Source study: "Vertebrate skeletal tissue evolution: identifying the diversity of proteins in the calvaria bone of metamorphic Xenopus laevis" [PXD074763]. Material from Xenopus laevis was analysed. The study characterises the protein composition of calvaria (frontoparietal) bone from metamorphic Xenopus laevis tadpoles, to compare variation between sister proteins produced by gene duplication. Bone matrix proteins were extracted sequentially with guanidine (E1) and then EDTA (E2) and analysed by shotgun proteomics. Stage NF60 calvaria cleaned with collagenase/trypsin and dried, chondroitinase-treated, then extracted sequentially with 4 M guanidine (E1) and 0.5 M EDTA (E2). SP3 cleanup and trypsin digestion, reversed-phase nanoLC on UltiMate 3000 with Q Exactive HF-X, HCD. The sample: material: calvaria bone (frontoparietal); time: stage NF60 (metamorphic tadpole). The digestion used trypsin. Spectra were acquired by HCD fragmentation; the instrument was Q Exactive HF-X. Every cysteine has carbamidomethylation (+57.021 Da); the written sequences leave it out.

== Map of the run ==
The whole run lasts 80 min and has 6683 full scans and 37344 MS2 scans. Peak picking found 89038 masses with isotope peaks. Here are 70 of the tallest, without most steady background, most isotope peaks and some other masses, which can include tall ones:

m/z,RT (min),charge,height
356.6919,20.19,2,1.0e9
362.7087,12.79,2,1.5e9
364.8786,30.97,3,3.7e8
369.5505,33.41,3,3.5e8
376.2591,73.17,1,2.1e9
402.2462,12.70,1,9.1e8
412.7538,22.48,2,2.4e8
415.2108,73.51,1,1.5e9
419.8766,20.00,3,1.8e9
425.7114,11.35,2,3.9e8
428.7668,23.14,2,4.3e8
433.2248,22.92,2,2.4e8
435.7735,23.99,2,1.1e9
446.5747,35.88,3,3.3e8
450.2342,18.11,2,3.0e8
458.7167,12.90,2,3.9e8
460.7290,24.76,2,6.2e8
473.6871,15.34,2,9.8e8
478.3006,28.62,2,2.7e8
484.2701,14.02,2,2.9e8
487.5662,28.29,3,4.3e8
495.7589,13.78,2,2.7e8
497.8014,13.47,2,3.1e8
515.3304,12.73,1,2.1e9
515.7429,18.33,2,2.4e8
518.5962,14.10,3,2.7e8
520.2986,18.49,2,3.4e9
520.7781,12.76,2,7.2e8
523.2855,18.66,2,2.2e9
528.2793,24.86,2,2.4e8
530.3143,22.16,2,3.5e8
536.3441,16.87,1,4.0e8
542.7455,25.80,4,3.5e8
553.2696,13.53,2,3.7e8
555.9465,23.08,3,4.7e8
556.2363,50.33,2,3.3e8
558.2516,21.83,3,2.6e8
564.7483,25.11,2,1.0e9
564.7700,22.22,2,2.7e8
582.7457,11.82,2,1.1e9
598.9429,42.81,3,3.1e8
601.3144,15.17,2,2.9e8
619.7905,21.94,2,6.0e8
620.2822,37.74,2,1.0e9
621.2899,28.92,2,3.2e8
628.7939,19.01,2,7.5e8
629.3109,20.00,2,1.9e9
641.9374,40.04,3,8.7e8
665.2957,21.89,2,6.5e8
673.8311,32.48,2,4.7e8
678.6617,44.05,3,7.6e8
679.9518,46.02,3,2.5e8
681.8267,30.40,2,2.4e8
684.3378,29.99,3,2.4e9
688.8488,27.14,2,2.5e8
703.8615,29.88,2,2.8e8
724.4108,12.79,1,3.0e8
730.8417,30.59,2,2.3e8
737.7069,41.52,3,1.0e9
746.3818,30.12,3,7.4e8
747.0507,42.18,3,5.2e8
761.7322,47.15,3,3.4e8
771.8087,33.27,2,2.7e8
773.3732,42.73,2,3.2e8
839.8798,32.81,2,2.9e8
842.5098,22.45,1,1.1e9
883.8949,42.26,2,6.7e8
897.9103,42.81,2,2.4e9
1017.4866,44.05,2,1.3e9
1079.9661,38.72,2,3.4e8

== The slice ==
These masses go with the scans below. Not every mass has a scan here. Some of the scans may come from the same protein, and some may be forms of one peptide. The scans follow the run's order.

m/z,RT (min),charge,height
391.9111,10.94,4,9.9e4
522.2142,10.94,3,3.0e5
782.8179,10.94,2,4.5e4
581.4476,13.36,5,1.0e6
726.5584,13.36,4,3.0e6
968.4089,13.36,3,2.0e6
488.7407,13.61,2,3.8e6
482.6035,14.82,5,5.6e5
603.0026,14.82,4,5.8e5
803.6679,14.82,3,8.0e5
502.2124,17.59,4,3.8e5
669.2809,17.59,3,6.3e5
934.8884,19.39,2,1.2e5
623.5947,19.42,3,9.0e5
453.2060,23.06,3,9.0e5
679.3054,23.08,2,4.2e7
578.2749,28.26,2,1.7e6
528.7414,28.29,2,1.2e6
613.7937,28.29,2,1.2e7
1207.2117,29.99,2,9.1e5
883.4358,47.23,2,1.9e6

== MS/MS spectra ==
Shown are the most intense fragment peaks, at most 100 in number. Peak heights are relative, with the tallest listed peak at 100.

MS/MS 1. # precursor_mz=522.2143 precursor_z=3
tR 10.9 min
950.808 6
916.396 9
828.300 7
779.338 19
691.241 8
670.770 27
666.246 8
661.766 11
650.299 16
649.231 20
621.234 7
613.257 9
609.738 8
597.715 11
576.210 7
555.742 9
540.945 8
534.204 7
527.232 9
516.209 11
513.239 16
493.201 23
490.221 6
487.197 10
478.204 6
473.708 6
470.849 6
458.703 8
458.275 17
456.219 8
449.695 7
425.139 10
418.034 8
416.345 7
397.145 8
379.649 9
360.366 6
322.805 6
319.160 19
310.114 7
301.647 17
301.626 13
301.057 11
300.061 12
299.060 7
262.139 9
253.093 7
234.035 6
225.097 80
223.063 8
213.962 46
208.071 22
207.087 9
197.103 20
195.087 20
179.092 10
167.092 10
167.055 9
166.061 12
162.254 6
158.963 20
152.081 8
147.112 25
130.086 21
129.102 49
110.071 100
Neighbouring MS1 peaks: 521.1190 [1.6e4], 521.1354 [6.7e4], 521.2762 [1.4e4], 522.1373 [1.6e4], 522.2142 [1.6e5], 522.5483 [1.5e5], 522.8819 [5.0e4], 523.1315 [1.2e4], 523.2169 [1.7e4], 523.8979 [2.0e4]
Shortlist:
1) SHDDGHHEHGHGDK: 99%
Source protein: Fetuin-B (fetub.L, A0A1L8GA27)
Ions assigned: 110.07 [H immonium]; 129.10 [y1-H2O]; 130.09 [y1-NH3]; 147.11 [y1]; 167.09 [int GH-CO]; 195.09 [int GH]; 197.10 [a2]; 207.09 [b2-H2O]; 225.10 [b2]; 253.09 [int HD]; 262.14 [y2]; 310.11 [int DGH]; 319.16 [y3]; 425.14 [int HDDG]; 449.70 [y8-H2O^2]; 456.22 [y4]; 458.70 [y8^2]; 493.20 [y13^3]; 513.24 [y5]; 516.21 [prec-H2O^3]; 527.23 [y9^2]; 555.74 [y10^2]; 613.26 [y11^2]; 621.23 [a6]; 649.23 [b6]; 650.30 [y6]; 661.77 [y12-H2O^2]; 670.77 [y12^2]; 779.34 [y7]; 916.40 [y8]

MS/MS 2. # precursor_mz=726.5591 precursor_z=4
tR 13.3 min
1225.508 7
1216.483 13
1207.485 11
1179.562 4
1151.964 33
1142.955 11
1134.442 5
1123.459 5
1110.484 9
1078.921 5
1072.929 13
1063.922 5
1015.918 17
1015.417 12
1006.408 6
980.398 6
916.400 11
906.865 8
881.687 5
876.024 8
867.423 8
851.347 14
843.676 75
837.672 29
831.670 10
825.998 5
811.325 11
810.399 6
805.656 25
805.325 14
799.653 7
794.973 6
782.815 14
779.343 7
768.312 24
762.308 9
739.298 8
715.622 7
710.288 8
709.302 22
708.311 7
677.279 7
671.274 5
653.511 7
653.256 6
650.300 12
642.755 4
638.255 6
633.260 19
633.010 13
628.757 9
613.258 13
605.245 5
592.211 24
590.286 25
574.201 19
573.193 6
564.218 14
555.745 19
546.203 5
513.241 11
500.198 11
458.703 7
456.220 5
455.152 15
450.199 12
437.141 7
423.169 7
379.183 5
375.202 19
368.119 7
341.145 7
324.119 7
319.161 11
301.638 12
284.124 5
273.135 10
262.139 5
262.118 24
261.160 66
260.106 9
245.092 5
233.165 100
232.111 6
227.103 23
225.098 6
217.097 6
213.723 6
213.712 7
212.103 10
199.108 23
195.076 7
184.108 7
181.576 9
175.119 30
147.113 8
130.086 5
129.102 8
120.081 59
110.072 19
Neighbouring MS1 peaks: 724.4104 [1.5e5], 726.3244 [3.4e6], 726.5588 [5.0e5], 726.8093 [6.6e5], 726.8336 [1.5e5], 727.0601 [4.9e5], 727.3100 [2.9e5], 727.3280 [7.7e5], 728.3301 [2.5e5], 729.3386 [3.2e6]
Compared with scan 1, this peptide measures about 1338.59 Da heavier. Shared peaks include scan 1's y4, y5, y6, y7, y8, y8^2, y10^2 and y11^2.
Shortlist:
1) IFNPEGTDAEQHSHDDGHHEHGHGDK: 99%
Source protein: Fetuin-B (fetub.L, A0A1L8GA27)
Ions assigned: 110.07 [H immonium]; 120.08 [F immonium]; 129.10 [y1-H2O]; 130.09 [y1-NH3]; 147.11 [y1]; 184.11 [int NP-CO]; 199.11 [int PE-CO]; 212.10 [int NP]; 225.10 [int HS]; 227.10 [int PE]; 233.17 [a2]; 261.16 [b2]; 262.12 [int FN]; 262.14 [y2]; 284.12 [int PEG]; 319.16 [y3]; 341.15 [int NPE]; 368.12 [int HDD]; 375.20 [b3]; 455.15 [int SHDD]; 456.22 [y4]; 458.70 [y8^2]; 500.20 [int PEGTD]; 513.24 [y5]; 555.75 [y10^2]; 613.26 [y11^2]; 633.01 [y23^4]; 633.26 [y23^4 iso1]; 650.30 [y6]; 677.28 [y18^3]; 715.62 [y19^3]; 739.30 [y13^2]; 768.31 [y21^3]; 779.34 [y7]; 782.82 [y14^2]; 811.33 [y22^3]; 843.68 [y23^3]; 851.35 [y15^2]; 881.69 [y24^3]; 906.87 [y16-NH3^2]; 916.40 [y8]; 1006.41 [y18-H2O^2]; 1015.42 [y18^2]; 1015.92 [y18^2 iso1]; 1063.92 [y19-H2O^2]; 1072.93 [y19^2]; 1110.48 [y10]; 1123.46 [y20^2]; 1142.96 [y21-H2O^2]; 1151.96 [y21^2]; 1216.48 [y22^2]; 1225.51 [y11]

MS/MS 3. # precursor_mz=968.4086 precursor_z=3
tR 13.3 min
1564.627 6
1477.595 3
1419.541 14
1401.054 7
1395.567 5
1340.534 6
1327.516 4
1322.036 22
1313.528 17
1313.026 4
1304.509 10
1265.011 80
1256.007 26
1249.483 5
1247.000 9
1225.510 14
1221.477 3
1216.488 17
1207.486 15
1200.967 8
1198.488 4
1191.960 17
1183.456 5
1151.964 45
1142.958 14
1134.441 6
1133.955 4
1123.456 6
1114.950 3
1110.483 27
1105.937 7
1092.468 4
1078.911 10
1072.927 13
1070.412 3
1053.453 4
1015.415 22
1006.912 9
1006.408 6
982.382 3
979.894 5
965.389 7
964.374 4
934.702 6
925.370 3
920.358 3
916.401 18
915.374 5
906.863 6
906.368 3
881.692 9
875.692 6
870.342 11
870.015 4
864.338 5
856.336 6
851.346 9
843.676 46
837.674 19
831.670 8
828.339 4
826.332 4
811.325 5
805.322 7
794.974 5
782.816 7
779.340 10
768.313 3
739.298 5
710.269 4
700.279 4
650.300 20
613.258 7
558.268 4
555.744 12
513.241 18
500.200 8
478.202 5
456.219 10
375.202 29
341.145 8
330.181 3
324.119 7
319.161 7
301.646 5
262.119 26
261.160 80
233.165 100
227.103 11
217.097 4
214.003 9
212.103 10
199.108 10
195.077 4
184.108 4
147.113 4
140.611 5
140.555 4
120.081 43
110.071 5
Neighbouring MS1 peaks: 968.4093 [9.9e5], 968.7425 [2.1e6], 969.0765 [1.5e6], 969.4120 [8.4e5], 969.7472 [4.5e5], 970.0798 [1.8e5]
Same neutral mass as scan 2, at another charge and at about the same time. Shared peaks include that scan's y15^2, y18^2, y19^2, y20^2, y21^2, y22^2, y23^3 and y24^3.
Shortlist:
1) IFNPEGTDAEQHSHDDGHHEHGHGDK: 99%
Source protein: Fetuin-B (fetub.L, A0A1L8GA27)
Ions assigned: 110.07 [H immonium]; 120.08 [F immonium]; 147.11 [y1]; 184.11 [int NP-CO]; 199.11 [int PE-CO]; 212.10 [int NP]; 227.10 [int PE]; 233.17 [a2]; 261.16 [b2]; 262.12 [int FN]; 319.16 [y3]; 341.15 [int NPE]; 375.20 [b3]; 456.22 [y4]; 500.20 [int PEGTD]; 513.24 [y5]; 555.74 [y10^2]; 613.26 [y11^2]; 650.30 [y6]; 739.30 [y13^2]; 779.34 [y7]; 782.82 [y14^2]; 843.68 [y23^3]; 851.35 [y15^2]; 881.69 [y24^3]; 906.37 [y16-H2O^2]; 906.86 [y16-NH3^2]; 915.37 [y16^2]; 916.40 [y8]; 979.89 [y17^2]; 1006.41 [y18-H2O^2]; 1006.91 [y18-H2O^2 iso1]; 1015.42 [y18^2]; 1053.45 [y9]; 1072.93 [y19^2]; 1092.47 [y10-H2O]; 1110.48 [y10]; 1123.46 [y20^2]; 1142.96 [y21-H2O^2]; 1151.96 [y21^2]; 1216.49 [y22^2]; 1225.51 [y11]; 1256.01 [y23-H2O^2]; 1265.01 [y23^2]; 1313.03 [b24-NH3^2]; 1313.53 [y24-NH3^2]; 1322.04 [y24^2]; 1340.53 [y12]; 1395.57 [y25^2]; 1477.60 [y13]; 1564.63 [y14]

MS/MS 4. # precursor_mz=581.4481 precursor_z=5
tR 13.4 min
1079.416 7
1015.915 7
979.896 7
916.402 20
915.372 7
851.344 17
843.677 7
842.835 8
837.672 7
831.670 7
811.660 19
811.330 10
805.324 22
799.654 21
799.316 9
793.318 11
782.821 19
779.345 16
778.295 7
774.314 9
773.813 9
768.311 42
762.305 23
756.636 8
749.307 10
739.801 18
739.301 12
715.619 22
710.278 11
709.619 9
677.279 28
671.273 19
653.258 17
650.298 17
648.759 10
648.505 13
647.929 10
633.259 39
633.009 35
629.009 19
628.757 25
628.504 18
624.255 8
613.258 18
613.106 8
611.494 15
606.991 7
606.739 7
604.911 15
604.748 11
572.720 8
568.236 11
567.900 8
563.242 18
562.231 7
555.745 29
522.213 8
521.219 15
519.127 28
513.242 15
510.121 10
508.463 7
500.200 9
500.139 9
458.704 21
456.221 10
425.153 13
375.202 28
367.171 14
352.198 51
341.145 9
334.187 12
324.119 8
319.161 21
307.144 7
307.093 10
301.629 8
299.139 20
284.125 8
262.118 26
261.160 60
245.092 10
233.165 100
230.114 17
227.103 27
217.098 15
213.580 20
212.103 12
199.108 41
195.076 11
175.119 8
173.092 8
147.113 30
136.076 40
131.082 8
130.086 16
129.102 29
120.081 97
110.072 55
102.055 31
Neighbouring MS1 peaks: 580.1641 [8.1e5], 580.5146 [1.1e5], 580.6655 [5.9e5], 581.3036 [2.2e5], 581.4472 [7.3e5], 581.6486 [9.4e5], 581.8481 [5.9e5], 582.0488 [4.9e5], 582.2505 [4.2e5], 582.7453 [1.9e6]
Same neutral mass as scan 3, at another charge and at about the same time. Shared peaks include that scan's y10^2, y11^2, y13^2, y14^2, y15^2, y16^2, y17^2 and y23^3.
Shortlist:
1) IFNPEGTDAEQHSHDDGHHEHGHGDK: 99%
Source protein: Fetuin-B (fetub.L, A0A1L8GA27)
Ions assigned: 102.06 [E immonium]; 110.07 [H immonium]; 120.08 [F immonium]; 129.10 [y1-H2O]; 130.09 [y1-NH3]; 147.11 [y1]; 199.11 [int PE-CO]; 212.10 [int NP]; 227.10 [int PE]; 233.17 [a2]; 261.16 [b2]; 262.12 [int FN]; 284.13 [int PEG]; 319.16 [y3]; 341.15 [int NPE]; 375.20 [b3]; 456.22 [y4]; 458.70 [y8^2]; 500.20 [int PEGTD]; 513.24 [y5]; 522.21 [y14^3]; 555.75 [y10^2]; 567.90 [y15^3]; 568.24 [y15^3 iso1]; 604.75 [y11-NH3^2]; 613.26 [y11^2]; 650.30 [y6]; 677.28 [y18^3]; 715.62 [y19^3]; 739.30 [y13^2]; 739.80 [y13^2 iso1]; 749.31 [y20^3]; 768.31 [y21^3]; 773.81 [y14-H2O^2]; 774.31 [y14-H2O^2 iso1]; 779.35 [y7]; 782.82 [y14^2]; 811.33 [y22^3]; 811.66 [y22^3 iso1]; 842.84 [y15-NH3^2]; 843.68 [y23^3]; 851.34 [y15^2]; 915.37 [y16^2]; 916.40 [y8]; 979.90 [y17^2]

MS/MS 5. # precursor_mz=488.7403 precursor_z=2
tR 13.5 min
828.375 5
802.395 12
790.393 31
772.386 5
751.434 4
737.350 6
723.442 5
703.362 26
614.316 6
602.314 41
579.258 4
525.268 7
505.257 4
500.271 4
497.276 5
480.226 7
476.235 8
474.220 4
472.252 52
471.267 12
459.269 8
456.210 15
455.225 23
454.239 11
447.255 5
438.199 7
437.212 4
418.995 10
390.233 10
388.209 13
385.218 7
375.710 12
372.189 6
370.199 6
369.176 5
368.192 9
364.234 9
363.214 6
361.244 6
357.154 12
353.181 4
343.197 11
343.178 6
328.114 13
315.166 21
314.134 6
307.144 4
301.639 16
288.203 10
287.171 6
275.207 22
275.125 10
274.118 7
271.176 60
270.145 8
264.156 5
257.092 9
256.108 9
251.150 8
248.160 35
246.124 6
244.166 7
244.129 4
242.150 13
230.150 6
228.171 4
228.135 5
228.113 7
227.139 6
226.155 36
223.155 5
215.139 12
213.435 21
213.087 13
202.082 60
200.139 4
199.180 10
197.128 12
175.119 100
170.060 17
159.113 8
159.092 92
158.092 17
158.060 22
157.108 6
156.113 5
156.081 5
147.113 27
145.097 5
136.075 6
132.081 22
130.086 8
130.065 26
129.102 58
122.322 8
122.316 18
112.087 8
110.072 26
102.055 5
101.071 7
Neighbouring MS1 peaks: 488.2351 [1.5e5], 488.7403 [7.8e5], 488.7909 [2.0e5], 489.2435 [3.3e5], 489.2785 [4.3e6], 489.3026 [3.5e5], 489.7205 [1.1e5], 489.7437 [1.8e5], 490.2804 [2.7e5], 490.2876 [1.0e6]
Shortlist:
1) WSTPDDKK: 99%
Source protein: Fetuin-B (fetub.L, A0A1L8GA27)
Ions assigned: 129.10 [y1-H2O]; 130.09 [y1-NH3]; 147.11 [y1]; 159.09 [W immonium]; 244.13 [y4-H2O^2]; 246.12 [a2]; 256.11 [b2-H2O]; 274.12 [b2]; 275.21 [y2]; 314.13 [int TPD]; 328.11 [int PDD]; 343.18 [y6-H2O^2]; 357.15 [b3-H2O]; 390.23 [y3]; 456.21 [int PDDK]; 480.23 [prec-NH3^2]; 505.26 [y4]; 602.31 [y5]; 703.36 [y6]; 772.39 [y7-H2O]; 790.39 [y7]

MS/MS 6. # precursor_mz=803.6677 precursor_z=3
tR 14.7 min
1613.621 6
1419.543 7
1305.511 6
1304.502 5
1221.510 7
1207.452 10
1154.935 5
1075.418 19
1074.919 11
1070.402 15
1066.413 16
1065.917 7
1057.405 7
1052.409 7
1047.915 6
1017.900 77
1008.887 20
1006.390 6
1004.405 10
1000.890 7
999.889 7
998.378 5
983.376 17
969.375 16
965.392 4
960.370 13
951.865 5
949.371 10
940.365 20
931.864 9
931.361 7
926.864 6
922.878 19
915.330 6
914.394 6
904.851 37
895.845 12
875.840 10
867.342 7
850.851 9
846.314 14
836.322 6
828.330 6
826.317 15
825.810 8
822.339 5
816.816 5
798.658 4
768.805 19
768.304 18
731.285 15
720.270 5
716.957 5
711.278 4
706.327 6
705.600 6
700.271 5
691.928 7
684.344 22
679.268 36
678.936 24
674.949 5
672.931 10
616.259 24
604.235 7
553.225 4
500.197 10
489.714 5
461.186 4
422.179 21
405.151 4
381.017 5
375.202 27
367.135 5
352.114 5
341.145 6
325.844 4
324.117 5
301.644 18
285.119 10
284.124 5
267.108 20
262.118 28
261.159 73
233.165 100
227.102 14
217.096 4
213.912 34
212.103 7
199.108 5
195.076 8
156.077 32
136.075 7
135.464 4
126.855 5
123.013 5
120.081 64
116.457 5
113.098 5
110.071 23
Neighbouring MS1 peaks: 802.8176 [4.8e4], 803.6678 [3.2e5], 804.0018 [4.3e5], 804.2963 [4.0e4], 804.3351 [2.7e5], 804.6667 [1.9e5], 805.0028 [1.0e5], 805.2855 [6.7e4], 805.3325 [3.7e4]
Against scan 3, this peptide measures about 494.22 Da lighter. The peaks in common include that scan's b2 and b3. Shifted by that mass: scan 3's y6 to 156.08 (y1 here), y7 to 285.12 (y2 here), y8 to 422.18 (y3 here), y10 to 616.26 (y5 here), y11 to 731.29 (y6 here).
Shortlist:
1) IFNPEGTDAEQHSHDDGHHEH: 99%
Source protein: Fetuin-B (fetub.L, A0A1L8GA27)
Ions assigned: 110.07 [H immonium]; 120.08 [F immonium]; 156.08 [y1]; 199.11 [int PE-CO]; 212.10 [int NP]; 227.10 [int PE]; 233.17 [a2]; 261.16 [b2]; 262.12 [int FN]; 267.11 [y2-H2O]; 284.12 [int PEG]; 285.12 [y2]; 341.15 [int NPE]; 375.20 [b3]; 422.18 [y3]; 461.19 [int GHHE]; 500.20 [int PEGTD]; 604.24 [y10^2]; 616.26 [y5]; 678.94 [y18^3]; 679.27 [y18^3 iso1]; 731.29 [y6]; 768.30 [y13^2]; 768.81 [y13^2 iso1]; 816.82 [y14-H2O^2]; 825.81 [y14^2]; 826.32 [y14^2 iso1]; 846.31 [y7]; 867.34 [y15-H2O^2]; 895.85 [y16-H2O^2]; 904.85 [y16^2]; 960.37 [y17-H2O^2]; 969.38 [y17^2]; 983.38 [y8]; 1008.89 [y18-H2O^2]; 1017.90 [y18^2]; 1065.92 [y19-H2O^2]; 1066.41 [y19-NH3^2]; 1070.40 [y9]; 1074.92 [y19^2]; 1075.42 [y19^2 iso1]; 1207.45 [y10]

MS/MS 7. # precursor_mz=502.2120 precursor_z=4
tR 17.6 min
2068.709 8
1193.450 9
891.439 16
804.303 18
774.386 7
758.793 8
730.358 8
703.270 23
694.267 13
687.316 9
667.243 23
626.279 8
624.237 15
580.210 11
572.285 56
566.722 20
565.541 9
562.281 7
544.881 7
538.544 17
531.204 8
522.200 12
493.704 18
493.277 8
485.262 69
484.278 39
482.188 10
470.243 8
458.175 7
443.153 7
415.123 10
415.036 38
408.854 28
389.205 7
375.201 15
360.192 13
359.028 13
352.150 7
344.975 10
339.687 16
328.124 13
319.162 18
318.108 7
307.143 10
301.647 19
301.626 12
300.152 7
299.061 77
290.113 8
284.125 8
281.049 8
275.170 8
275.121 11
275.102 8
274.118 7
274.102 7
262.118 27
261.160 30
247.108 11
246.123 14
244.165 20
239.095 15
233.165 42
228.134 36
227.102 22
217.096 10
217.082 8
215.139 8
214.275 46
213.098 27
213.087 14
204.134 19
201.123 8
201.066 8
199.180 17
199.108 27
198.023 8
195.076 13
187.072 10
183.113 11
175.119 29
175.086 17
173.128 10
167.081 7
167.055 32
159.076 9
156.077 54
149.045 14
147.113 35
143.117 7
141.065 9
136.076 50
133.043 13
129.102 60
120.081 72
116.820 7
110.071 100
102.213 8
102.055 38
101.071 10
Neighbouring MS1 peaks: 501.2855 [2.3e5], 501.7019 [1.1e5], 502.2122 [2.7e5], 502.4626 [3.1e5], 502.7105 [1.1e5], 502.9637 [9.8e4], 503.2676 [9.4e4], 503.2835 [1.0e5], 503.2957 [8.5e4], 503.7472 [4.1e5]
Relative to scan 6, the neutral mass is about 403.16 Da lighter. Shared peaks include scan 6's b2, b3 and y1. Shifted by that mass: that scan's y5 to 213.10 (y2 here), y6 to 328.12 (y3 here), y7 to 443.15 (y4 here), y8 to 580.21 (y5 here), y9 to 667.24 (y6 here).
Shortlist:
1) IFNPEGTDAEQHSHDDGH: 99%
Source protein: Fetuin-B (fetub.L, A0A1L8GA27)
Ions assigned: 101.07 [Q immonium]; 102.06 [E immonium]; 110.07 [H immonium]; 120.08 [F immonium]; 156.08 [y1]; 213.10 [y2]; 233.17 [a2]; 261.16 [b2]; 274.10 [int GTD]; 284.13 [int PEG]; 328.12 [y3]; 375.20 [b3]; 443.15 [y4]; 522.20 [y9-H2O^2]; 531.20 [y9^2]; 566.72 [y10^2]; 580.21 [y5]; 624.24 [y11^2]; 667.24 [y6]; 694.27 [y13-H2O^2]; 703.27 [y13^2]; 758.79 [y14-H2O^2]; 804.30 [y7]

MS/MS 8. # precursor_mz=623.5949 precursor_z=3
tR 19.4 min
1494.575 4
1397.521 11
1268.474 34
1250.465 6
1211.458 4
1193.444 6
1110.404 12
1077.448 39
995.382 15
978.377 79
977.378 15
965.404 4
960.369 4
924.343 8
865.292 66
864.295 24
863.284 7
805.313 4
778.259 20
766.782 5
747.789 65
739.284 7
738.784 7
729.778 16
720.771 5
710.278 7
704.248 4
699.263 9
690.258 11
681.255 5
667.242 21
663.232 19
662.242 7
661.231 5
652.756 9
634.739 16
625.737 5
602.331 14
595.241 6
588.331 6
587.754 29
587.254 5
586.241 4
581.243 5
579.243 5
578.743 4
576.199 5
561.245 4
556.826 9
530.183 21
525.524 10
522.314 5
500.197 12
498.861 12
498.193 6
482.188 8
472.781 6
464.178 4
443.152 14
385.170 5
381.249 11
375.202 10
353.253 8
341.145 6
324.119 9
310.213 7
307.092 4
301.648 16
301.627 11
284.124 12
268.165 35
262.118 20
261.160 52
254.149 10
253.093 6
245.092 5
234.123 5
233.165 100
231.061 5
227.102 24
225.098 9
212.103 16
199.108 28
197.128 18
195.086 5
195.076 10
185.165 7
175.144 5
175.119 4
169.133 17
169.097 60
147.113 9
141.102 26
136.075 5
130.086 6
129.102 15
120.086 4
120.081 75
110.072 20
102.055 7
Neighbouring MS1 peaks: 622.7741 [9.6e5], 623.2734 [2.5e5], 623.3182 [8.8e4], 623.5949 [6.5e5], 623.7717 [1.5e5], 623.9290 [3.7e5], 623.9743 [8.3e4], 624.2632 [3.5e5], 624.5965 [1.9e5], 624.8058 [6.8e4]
Relative to scan 7, this peptide measures about 137.06 Da lighter. Recurring here: that scan's b2 and b3. Moved by the same mass, divided by the ion's charge: scan 7's y5 to 443.15 (y4 here), y6 to 530.18 (y5 here), y7 to 667.24 (y6 here), y10^2 to 498.19 (y9^2 here), y13^2 to 634.74 (y12^2 here).
Shortlist:
1) IFNPEGTDAEQHSHDDG: 99%
Source protein: Fetuin-B (fetub.L, A0A1L8GA27)
Ions assigned: 102.06 [E immonium]; 110.07 [H immonium]; 120.08 [F immonium]; 233.17 [a2]; 261.16 [b2]; 284.12 [int PEG]; 341.15 [int NPE]; 375.20 [b3]; 385.17 [int PEGT]; 443.15 [y4]; 498.19 [y9^2]; 498.86 [y14^3]; 500.20 [int PEGTD]; 530.18 [y5]; 625.74 [y12-H2O^2]; 634.74 [y12^2]; 667.24 [y6]; 690.26 [y13-H2O^2]; 699.26 [y13^2]; 738.78 [y14-H2O^2]; 739.28 [y14-H2O^2 iso1]; 747.79 [y14^2]; 924.34 [y8]; 977.38 [y9-H2O]; 995.38 [y9]; 1110.40 [y10]; 1193.44 [y11-H2O]; 1211.46 [y11]; 1250.47 [y12-H2O]; 1268.47 [y12]; 1397.52 [y13]; 1494.58 [y14]

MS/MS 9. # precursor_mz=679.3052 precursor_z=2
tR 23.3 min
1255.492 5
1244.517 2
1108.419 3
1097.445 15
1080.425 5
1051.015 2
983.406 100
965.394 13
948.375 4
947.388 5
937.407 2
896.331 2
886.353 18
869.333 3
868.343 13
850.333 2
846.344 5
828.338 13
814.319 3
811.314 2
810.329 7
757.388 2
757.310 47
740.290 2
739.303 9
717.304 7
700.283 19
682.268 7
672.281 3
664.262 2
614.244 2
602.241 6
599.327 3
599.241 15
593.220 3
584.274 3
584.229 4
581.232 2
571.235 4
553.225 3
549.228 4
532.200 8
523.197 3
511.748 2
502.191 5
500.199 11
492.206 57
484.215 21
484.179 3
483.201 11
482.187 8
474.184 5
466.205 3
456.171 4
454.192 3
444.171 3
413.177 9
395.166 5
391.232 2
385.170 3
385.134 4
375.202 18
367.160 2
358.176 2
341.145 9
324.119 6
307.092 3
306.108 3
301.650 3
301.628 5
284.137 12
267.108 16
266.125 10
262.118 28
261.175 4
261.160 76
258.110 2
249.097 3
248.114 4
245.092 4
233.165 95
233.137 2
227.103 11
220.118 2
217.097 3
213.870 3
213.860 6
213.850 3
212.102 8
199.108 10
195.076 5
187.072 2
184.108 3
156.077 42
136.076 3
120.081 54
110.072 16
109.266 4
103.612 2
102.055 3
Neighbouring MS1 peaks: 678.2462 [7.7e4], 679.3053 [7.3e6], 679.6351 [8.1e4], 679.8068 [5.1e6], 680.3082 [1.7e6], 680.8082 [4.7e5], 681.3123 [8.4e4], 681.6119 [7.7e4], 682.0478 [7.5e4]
Against scan 8, the neutral mass is about 511.17 Da lighter. The peaks in common include that scan's b2 and b3. Moved by the same mass: scan 8's y6 to 156.08 (y1 here), y8 to 413.18 (y3 here), y9 to 484.22 (y4 here), y10 to 599.24 (y5 here), y11 to 700.28 (y6 here).
Shortlist:
1) IFNPEGTDAEQH: 99%
Source protein: Fetuin-B (fetub.L, A0A1L8GA27)
Ions assigned: 102.06 [E immonium]; 110.07 [H immonium]; 120.08 [F immonium]; 156.08 [y1]; 184.11 [int NP-CO]; 187.07 [int EG]; 199.11 [int PE-CO]; 212.10 [int NP]; 227.10 [int PE]; 233.17 [a2]; 258.11 [int EQ]; 261.16 [b2]; 262.12 [int FN]; 266.13 [y2-H2O]; 267.11 [y2-NH3]; 284.14 [y2]; 341.15 [int NPE]; 358.18 [b3-NH3]; 375.20 [b3]; 385.17 [int PEGT]; 395.17 [y3-H2O]; 413.18 [y3]; 444.17 [int DAEQ]; 466.21 [y4-H2O]; 483.20 [y9-H2O^2]; 484.22 [y4]; 492.21 [y9^2]; 500.20 [int PEGTD]; 549.23 [y10^2]; 571.24 [int PEGTDA]; 581.23 [y5-H2O]; 584.27 [b5-NH3]; 599.24 [y5]; 614.24 [y11-NH3^2]; 700.28 [y6]; 739.30 [y7-H2O]; 740.29 [y7-NH3]; 757.31 [y7]; 868.34 [y8-H2O]; 869.33 [y8-NH3]; 886.35 [y8]; 965.39 [y9-H2O]; 983.41 [y9]; 1080.43 [y10-NH3]; 1097.45 [y10]; 1244.52 [y11]

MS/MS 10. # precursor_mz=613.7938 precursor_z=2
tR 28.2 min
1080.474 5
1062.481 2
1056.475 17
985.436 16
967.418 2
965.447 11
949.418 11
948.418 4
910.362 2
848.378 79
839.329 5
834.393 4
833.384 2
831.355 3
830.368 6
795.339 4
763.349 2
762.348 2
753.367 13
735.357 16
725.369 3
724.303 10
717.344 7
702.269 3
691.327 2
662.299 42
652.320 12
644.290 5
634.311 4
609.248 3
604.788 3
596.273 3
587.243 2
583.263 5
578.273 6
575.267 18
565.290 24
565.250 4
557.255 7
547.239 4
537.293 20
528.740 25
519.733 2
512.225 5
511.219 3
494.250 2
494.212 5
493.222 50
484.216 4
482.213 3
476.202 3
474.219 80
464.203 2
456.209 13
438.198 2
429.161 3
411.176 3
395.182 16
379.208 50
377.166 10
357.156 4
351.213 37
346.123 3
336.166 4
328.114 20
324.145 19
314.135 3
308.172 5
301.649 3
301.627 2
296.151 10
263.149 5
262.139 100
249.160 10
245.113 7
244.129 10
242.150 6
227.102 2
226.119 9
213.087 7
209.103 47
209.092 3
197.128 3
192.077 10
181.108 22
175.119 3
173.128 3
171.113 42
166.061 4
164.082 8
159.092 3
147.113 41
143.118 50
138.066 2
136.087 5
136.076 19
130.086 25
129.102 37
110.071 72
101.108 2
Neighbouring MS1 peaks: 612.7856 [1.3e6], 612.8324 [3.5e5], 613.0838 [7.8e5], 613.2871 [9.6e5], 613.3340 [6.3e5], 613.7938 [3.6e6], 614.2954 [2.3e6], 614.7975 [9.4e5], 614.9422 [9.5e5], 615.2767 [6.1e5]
Shortlist:
1) AVAHWSTPDDK: 99%
Source protein: Fetuin-B (fetub.L, A0A1L8GA27)
Ions assigned: 101.11 [K immonium]; 110.07 [H immonium]; 129.10 [y1-H2O]; 130.09 [y1-NH3]; 143.12 [a2]; 147.11 [y1]; 159.09 [W immonium]; 171.11 [b2]; 181.11 [int AH-CO]; 209.10 [int AH]; 213.09 [int PD]; 242.15 [b3]; 244.13 [y2-H2O]; 245.11 [y2-NH3]; 262.14 [y2]; 296.15 [int HW-CO]; 308.17 [int VAH]; 314.14 [int TPD]; 324.15 [int HW]; 328.11 [int PDD]; 351.21 [a4]; 377.17 [y3]; 379.21 [b4]; 395.18 [int AHW]; 411.18 [int HWS]; 429.16 [int TPDD]; 456.21 [y4-H2O]; 474.22 [y4]; 482.21 [int AHWS]; 484.22 [y8-H2O^2]; 493.22 [y8^2]; 494.25 [int VAHW]; 512.23 [int HWST]; 519.73 [y9-H2O^2]; 528.74 [y9^2]; 537.29 [a5]; 557.26 [y5-H2O]; 565.29 [b5]; 575.27 [y5]; 578.27 [y10^2]; 604.79 [prec-H2O^2]; 634.31 [b6-H2O]; 644.29 [y6-H2O]; 652.32 [b6]; 662.30 [y6]; 725.37 [a7]; 735.36 [b7-H2O]; 753.37 [b7]; 830.37 [y7-H2O]; 831.36 [y7-NH3]; 848.38 [y7]; 965.45 [b9]; 967.42 [y8-H2O]; 985.44 [y8]; 1056.48 [y9]; 1080.47 [b10]

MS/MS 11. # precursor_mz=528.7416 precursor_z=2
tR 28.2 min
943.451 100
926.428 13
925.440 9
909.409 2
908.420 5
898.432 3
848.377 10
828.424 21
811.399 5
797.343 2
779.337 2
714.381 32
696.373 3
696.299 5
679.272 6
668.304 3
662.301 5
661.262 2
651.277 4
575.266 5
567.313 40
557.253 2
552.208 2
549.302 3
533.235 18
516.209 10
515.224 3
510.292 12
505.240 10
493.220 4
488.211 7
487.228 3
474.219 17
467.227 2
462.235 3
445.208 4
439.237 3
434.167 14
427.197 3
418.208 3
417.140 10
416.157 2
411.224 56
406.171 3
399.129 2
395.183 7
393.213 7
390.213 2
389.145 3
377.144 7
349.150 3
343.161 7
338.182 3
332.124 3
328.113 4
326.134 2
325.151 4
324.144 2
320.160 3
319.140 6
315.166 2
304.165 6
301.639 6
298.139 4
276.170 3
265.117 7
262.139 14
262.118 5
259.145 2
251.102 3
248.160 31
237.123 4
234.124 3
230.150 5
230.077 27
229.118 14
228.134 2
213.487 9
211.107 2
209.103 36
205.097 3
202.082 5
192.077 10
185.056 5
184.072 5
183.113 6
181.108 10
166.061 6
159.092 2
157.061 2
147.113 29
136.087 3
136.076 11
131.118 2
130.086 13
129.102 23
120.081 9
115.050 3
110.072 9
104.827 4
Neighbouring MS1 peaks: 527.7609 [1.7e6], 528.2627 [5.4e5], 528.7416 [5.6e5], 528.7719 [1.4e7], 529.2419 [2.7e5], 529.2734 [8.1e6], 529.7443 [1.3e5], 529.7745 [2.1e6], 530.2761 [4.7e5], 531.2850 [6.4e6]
Relative to scan 10, this peptide measures about 170.10 Da lighter. The two peak together, so the shorter may have broken off the longer in the ion source. Shared peaks include that scan's y1, y2, y4, y5, y6, y7 and y8^2. Moved by the same mass: that scan's b4 to 209.10 (b2 here), b5 to 395.18 (b3 here).
Shortlist:
1) AHWSTPDDK: 99%
Source protein: Fetuin-B (fetub.L, A0A1L8GA27)
Ions assigned: 110.07 [H immonium]; 129.10 [y1-H2O]; 130.09 [y1-NH3]; 147.11 [y1]; 159.09 [W immonium]; 181.11 [a2]; 209.10 [b2]; 262.14 [y2]; 395.18 [b3]; 474.22 [y4]; 493.22 [y8^2]; 557.25 [y5-H2O]; 575.27 [y5]; 662.30 [y6]; 848.38 [y7]

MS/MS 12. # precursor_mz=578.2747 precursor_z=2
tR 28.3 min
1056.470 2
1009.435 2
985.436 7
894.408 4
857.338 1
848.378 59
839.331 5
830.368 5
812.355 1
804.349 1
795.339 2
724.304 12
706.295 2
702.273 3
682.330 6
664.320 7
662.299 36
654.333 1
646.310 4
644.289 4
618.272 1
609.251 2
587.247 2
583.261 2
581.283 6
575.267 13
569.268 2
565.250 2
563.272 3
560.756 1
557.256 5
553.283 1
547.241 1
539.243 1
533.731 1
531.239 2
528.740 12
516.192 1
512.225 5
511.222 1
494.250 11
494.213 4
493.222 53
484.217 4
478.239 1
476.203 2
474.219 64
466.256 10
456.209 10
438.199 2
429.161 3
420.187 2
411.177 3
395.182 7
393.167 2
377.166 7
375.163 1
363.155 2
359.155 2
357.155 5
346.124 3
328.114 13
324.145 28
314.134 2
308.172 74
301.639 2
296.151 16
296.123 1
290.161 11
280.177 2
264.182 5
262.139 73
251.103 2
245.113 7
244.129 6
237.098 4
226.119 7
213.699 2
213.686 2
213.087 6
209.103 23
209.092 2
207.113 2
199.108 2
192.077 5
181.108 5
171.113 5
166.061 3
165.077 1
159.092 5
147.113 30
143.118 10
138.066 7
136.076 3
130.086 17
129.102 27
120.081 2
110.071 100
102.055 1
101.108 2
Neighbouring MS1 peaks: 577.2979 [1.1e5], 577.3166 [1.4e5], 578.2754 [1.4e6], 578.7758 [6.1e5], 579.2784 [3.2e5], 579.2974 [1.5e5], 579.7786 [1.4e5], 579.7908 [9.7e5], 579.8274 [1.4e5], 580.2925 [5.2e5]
Compared with scan 10, this peptide measures about 71.04 Da lighter. The two peak together, so the shorter may have broken off the longer in the ion source. Recurring here: scan 10's y4, y5, y6, y7, y8, y8^2, y9 and y9^2. Moved by the same mass: scan 10's b3 to 171.11 (b2 here), b4 to 308.17 (b3 here), b5 to 494.25 (b4 here), b6 to 581.28 (b5 here), b7 to 682.33 (b6 here).
Shortlist:
1) VAHWSTPDDK: 99%
Source protein: Fetuin-B (fetub.L, A0A1L8GA27)
Ions assigned: 101.11 [K immonium]; 110.07 [H immonium]; 129.10 [y1-H2O]; 130.09 [y1-NH3]; 143.12 [a2]; 147.11 [y1]; 159.09 [W immonium]; 171.11 [b2]; 181.11 [int AH-CO]; 199.11 [int TP]; 209.10 [int AH]; 213.09 [int PD]; 244.13 [y2-H2O]; 245.11 [y2-NH3]; 262.14 [y2]; 280.18 [a3]; 290.16 [b3-H2O]; 296.12 [int TPD-H2O]; 296.15 [int HW-CO]; 308.17 [b3]; 314.13 [int TPD]; 324.15 [int HW]; 328.11 [int PDD]; 357.16 [int WST-H2O]; 359.16 [y3-H2O]; 375.16 [int WST]; 377.17 [y3]; 393.17 [int HWS-H2O]; 395.18 [int AHW]; 411.18 [int HWS]; 429.16 [int TPDD]; 456.21 [y4-H2O]; 466.26 [a4]; 474.22 [y4]; 484.22 [y8-H2O^2]; 493.22 [y8^2]; 494.25 [b4]; 512.23 [int HWST]; 528.74 [y9^2]; 553.28 [a5]; 557.26 [y5-H2O]; 563.27 [b5-H2O]; 569.27 [prec-H2O^2]; 575.27 [y5]; 581.28 [b5]; 644.29 [y6-H2O]; 654.33 [a6]; 662.30 [y6]; 664.32 [b6-H2O]; 682.33 [b6]; 830.37 [y7-H2O]; 848.38 [y7]; 894.41 [b8]; 985.44 [y8]; 1009.44 [b9]; 1056.47 [y9]

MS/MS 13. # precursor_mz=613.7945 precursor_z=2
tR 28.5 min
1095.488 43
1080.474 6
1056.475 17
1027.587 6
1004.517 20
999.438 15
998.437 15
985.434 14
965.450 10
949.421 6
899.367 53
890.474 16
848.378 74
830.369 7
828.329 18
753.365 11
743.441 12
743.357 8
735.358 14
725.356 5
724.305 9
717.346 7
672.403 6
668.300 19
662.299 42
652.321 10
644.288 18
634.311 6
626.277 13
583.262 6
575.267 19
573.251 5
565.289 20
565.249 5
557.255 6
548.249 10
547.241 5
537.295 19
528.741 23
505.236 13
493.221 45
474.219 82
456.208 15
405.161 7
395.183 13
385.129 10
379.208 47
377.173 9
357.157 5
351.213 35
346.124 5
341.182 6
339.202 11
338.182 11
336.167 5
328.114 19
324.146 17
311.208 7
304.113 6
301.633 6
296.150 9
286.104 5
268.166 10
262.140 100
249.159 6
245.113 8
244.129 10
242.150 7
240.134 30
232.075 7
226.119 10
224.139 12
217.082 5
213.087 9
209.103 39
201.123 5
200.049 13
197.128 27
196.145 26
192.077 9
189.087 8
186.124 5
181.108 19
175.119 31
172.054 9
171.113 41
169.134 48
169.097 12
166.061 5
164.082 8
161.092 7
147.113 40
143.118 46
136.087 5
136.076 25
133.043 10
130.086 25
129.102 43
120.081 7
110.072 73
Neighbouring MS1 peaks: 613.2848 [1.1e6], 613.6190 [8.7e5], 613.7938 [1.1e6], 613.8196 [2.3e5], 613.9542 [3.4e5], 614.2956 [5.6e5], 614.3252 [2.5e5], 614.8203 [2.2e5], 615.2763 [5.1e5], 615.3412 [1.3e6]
Same precursor as scan 10 and at about the same time. The peaks in common include that scan's y4, y5, y6, y7, y8, y8^2, y9 and y9^2.
Shortlist:
1) AVAHWSTPDDK: 99%
Source protein: Fetuin-B (fetub.L, A0A1L8GA27)
Ions assigned: 110.07 [H immonium]; 129.10 [y1-H2O]; 130.09 [y1-NH3]; 143.12 [a2]; 147.11 [y1]; 161.09 [int ST-CO]; 171.11 [b2]; 181.11 [int AH-CO]; 189.09 [int ST]; 209.10 [int AH]; 213.09 [int PD]; 224.14 [b3-H2O]; 242.15 [b3]; 244.13 [y2-H2O]; 245.11 [y2-NH3]; 262.14 [y2]; 296.15 [int HW-CO]; 324.15 [int HW]; 328.11 [int PDD]; 351.21 [a4]; 379.21 [b4]; 395.18 [int AHW]; 456.21 [y4-H2O]; 474.22 [y4]; 493.22 [y8^2]; 528.74 [y9^2]; 537.30 [a5]; 557.26 [y5-H2O]; 565.29 [b5]; 575.27 [y5]; 634.31 [b6-H2O]; 644.29 [y6-H2O]; 652.32 [b6]; 662.30 [y6]; 735.36 [b7-H2O]; 753.37 [b7]; 830.37 [y7-H2O]; 848.38 [y7]; 965.45 [b9]; 985.43 [y8]; 1056.48 [y9]; 1080.47 [b10]

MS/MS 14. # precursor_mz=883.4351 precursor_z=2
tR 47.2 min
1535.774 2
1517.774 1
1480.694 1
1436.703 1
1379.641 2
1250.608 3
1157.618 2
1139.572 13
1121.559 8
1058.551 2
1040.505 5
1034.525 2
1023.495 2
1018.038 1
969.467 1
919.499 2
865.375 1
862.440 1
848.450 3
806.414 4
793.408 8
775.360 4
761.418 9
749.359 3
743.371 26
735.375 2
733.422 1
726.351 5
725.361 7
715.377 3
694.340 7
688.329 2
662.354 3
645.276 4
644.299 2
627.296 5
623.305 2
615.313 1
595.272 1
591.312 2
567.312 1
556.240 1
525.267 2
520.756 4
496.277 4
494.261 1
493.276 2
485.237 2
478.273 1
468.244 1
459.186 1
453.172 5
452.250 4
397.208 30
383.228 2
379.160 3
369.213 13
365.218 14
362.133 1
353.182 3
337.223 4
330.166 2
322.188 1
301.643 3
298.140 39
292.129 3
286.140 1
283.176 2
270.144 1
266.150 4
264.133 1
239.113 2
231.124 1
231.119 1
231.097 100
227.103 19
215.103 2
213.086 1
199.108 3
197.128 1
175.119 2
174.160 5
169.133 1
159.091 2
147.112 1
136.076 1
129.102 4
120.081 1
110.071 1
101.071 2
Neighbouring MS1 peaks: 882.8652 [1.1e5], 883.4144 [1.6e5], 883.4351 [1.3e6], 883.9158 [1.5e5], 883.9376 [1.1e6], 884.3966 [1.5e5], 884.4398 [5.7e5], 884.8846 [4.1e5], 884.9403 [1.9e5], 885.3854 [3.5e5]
Shortlist:
1) QYSPPAVPEAVPEAVPD: 99%
Source protein: Fetuin-B (fetub.L, A0A1L8GA27)
Ions assigned: 101.07 [a1]; 136.08 [Y immonium]; 169.13 [int VP-CO]; 197.13 [int VP]; 199.11 [int PE-CO]; 213.09 [y2-H2O]; 227.10 [int PE]; 231.10 [y2]; 264.13 [a2]; 266.15 [int PPA]; 292.13 [b2]; 298.14 [int PEA]; 330.17 [y3]; 353.18 [int SPPA]; 362.13 [b3-NH3]; 365.22 [int PPAV]; 379.16 [b3]; 397.21 [int AVPE]; 459.19 [b4-NH3]; 494.26 [int PAVPE]; 556.24 [b5-NH3]; 591.31 [int PPAVPE]; 623.31 [int PEAVPE]; 627.30 [y6]; 644.30 [b6]; 715.38 [a7]; 725.36 [b7-H2O]; 726.35 [b7-NH3]; 743.37 [b7]; 969.47 [b9]; 1023.50 [y10]; 1040.51 [b10]; 1121.56 [b11-H2O]; 1139.57 [b11]; 1436.70 [b14]; 1517.77 [b15-H2O]; 1535.77 [b15]

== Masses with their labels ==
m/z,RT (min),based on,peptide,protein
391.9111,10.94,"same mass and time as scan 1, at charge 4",SHDDGHHEHGHGDK,fetub.L
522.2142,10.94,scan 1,SHDDGHHEHGHGDK,fetub.L
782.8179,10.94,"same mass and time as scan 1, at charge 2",SHDDGHHEHGHGDK,fetub.L
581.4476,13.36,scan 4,IFNPEGTDAEQHSHDDGHHEHGHGDK,fetub.L
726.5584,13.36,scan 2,IFNPEGTDAEQHSHDDGHHEHGHGDK,fetub.L
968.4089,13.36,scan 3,IFNPEGTDAEQHSHDDGHHEHGHGDK,fetub.L
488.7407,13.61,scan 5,WSTPDDKK,fetub.L
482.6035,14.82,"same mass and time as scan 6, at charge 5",IFNPEGTDAEQHSHDDGHHEH,fetub.L
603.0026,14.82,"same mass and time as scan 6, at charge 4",IFNPEGTDAEQHSHDDGHHEH,fetub.L
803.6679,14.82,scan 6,IFNPEGTDAEQHSHDDGHHEH,fetub.L
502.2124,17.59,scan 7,IFNPEGTDAEQHSHDDGH,fetub.L
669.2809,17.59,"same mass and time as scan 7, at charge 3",IFNPEGTDAEQHSHDDGH,fetub.L
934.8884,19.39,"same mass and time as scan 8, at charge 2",IFNPEGTDAEQHSHDDG,fetub.L
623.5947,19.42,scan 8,IFNPEGTDAEQHSHDDG,fetub.L
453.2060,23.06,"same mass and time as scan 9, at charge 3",IFNPEGTDAEQH,fetub.L
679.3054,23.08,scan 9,IFNPEGTDAEQH,fetub.L
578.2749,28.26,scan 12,VAHWSTPDDK,fetub.L
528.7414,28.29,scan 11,AHWSTPDDK,fetub.L
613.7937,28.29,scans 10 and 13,AVAHWSTPDDK,fetub.L
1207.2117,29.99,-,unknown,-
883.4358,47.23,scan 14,QYSPPAVPEAVPEAVPD,fetub.L

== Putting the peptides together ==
- Scans 1, 2, 3, 4, 5, 6, 7, 8, 9, 10, 11, 12, 13 and 14: 11 peptides of Fetuin-B (fetub.L, A0A1L8GA27). These scans cover residues 241-252, 260-285 and 399-415 of its 429 residues.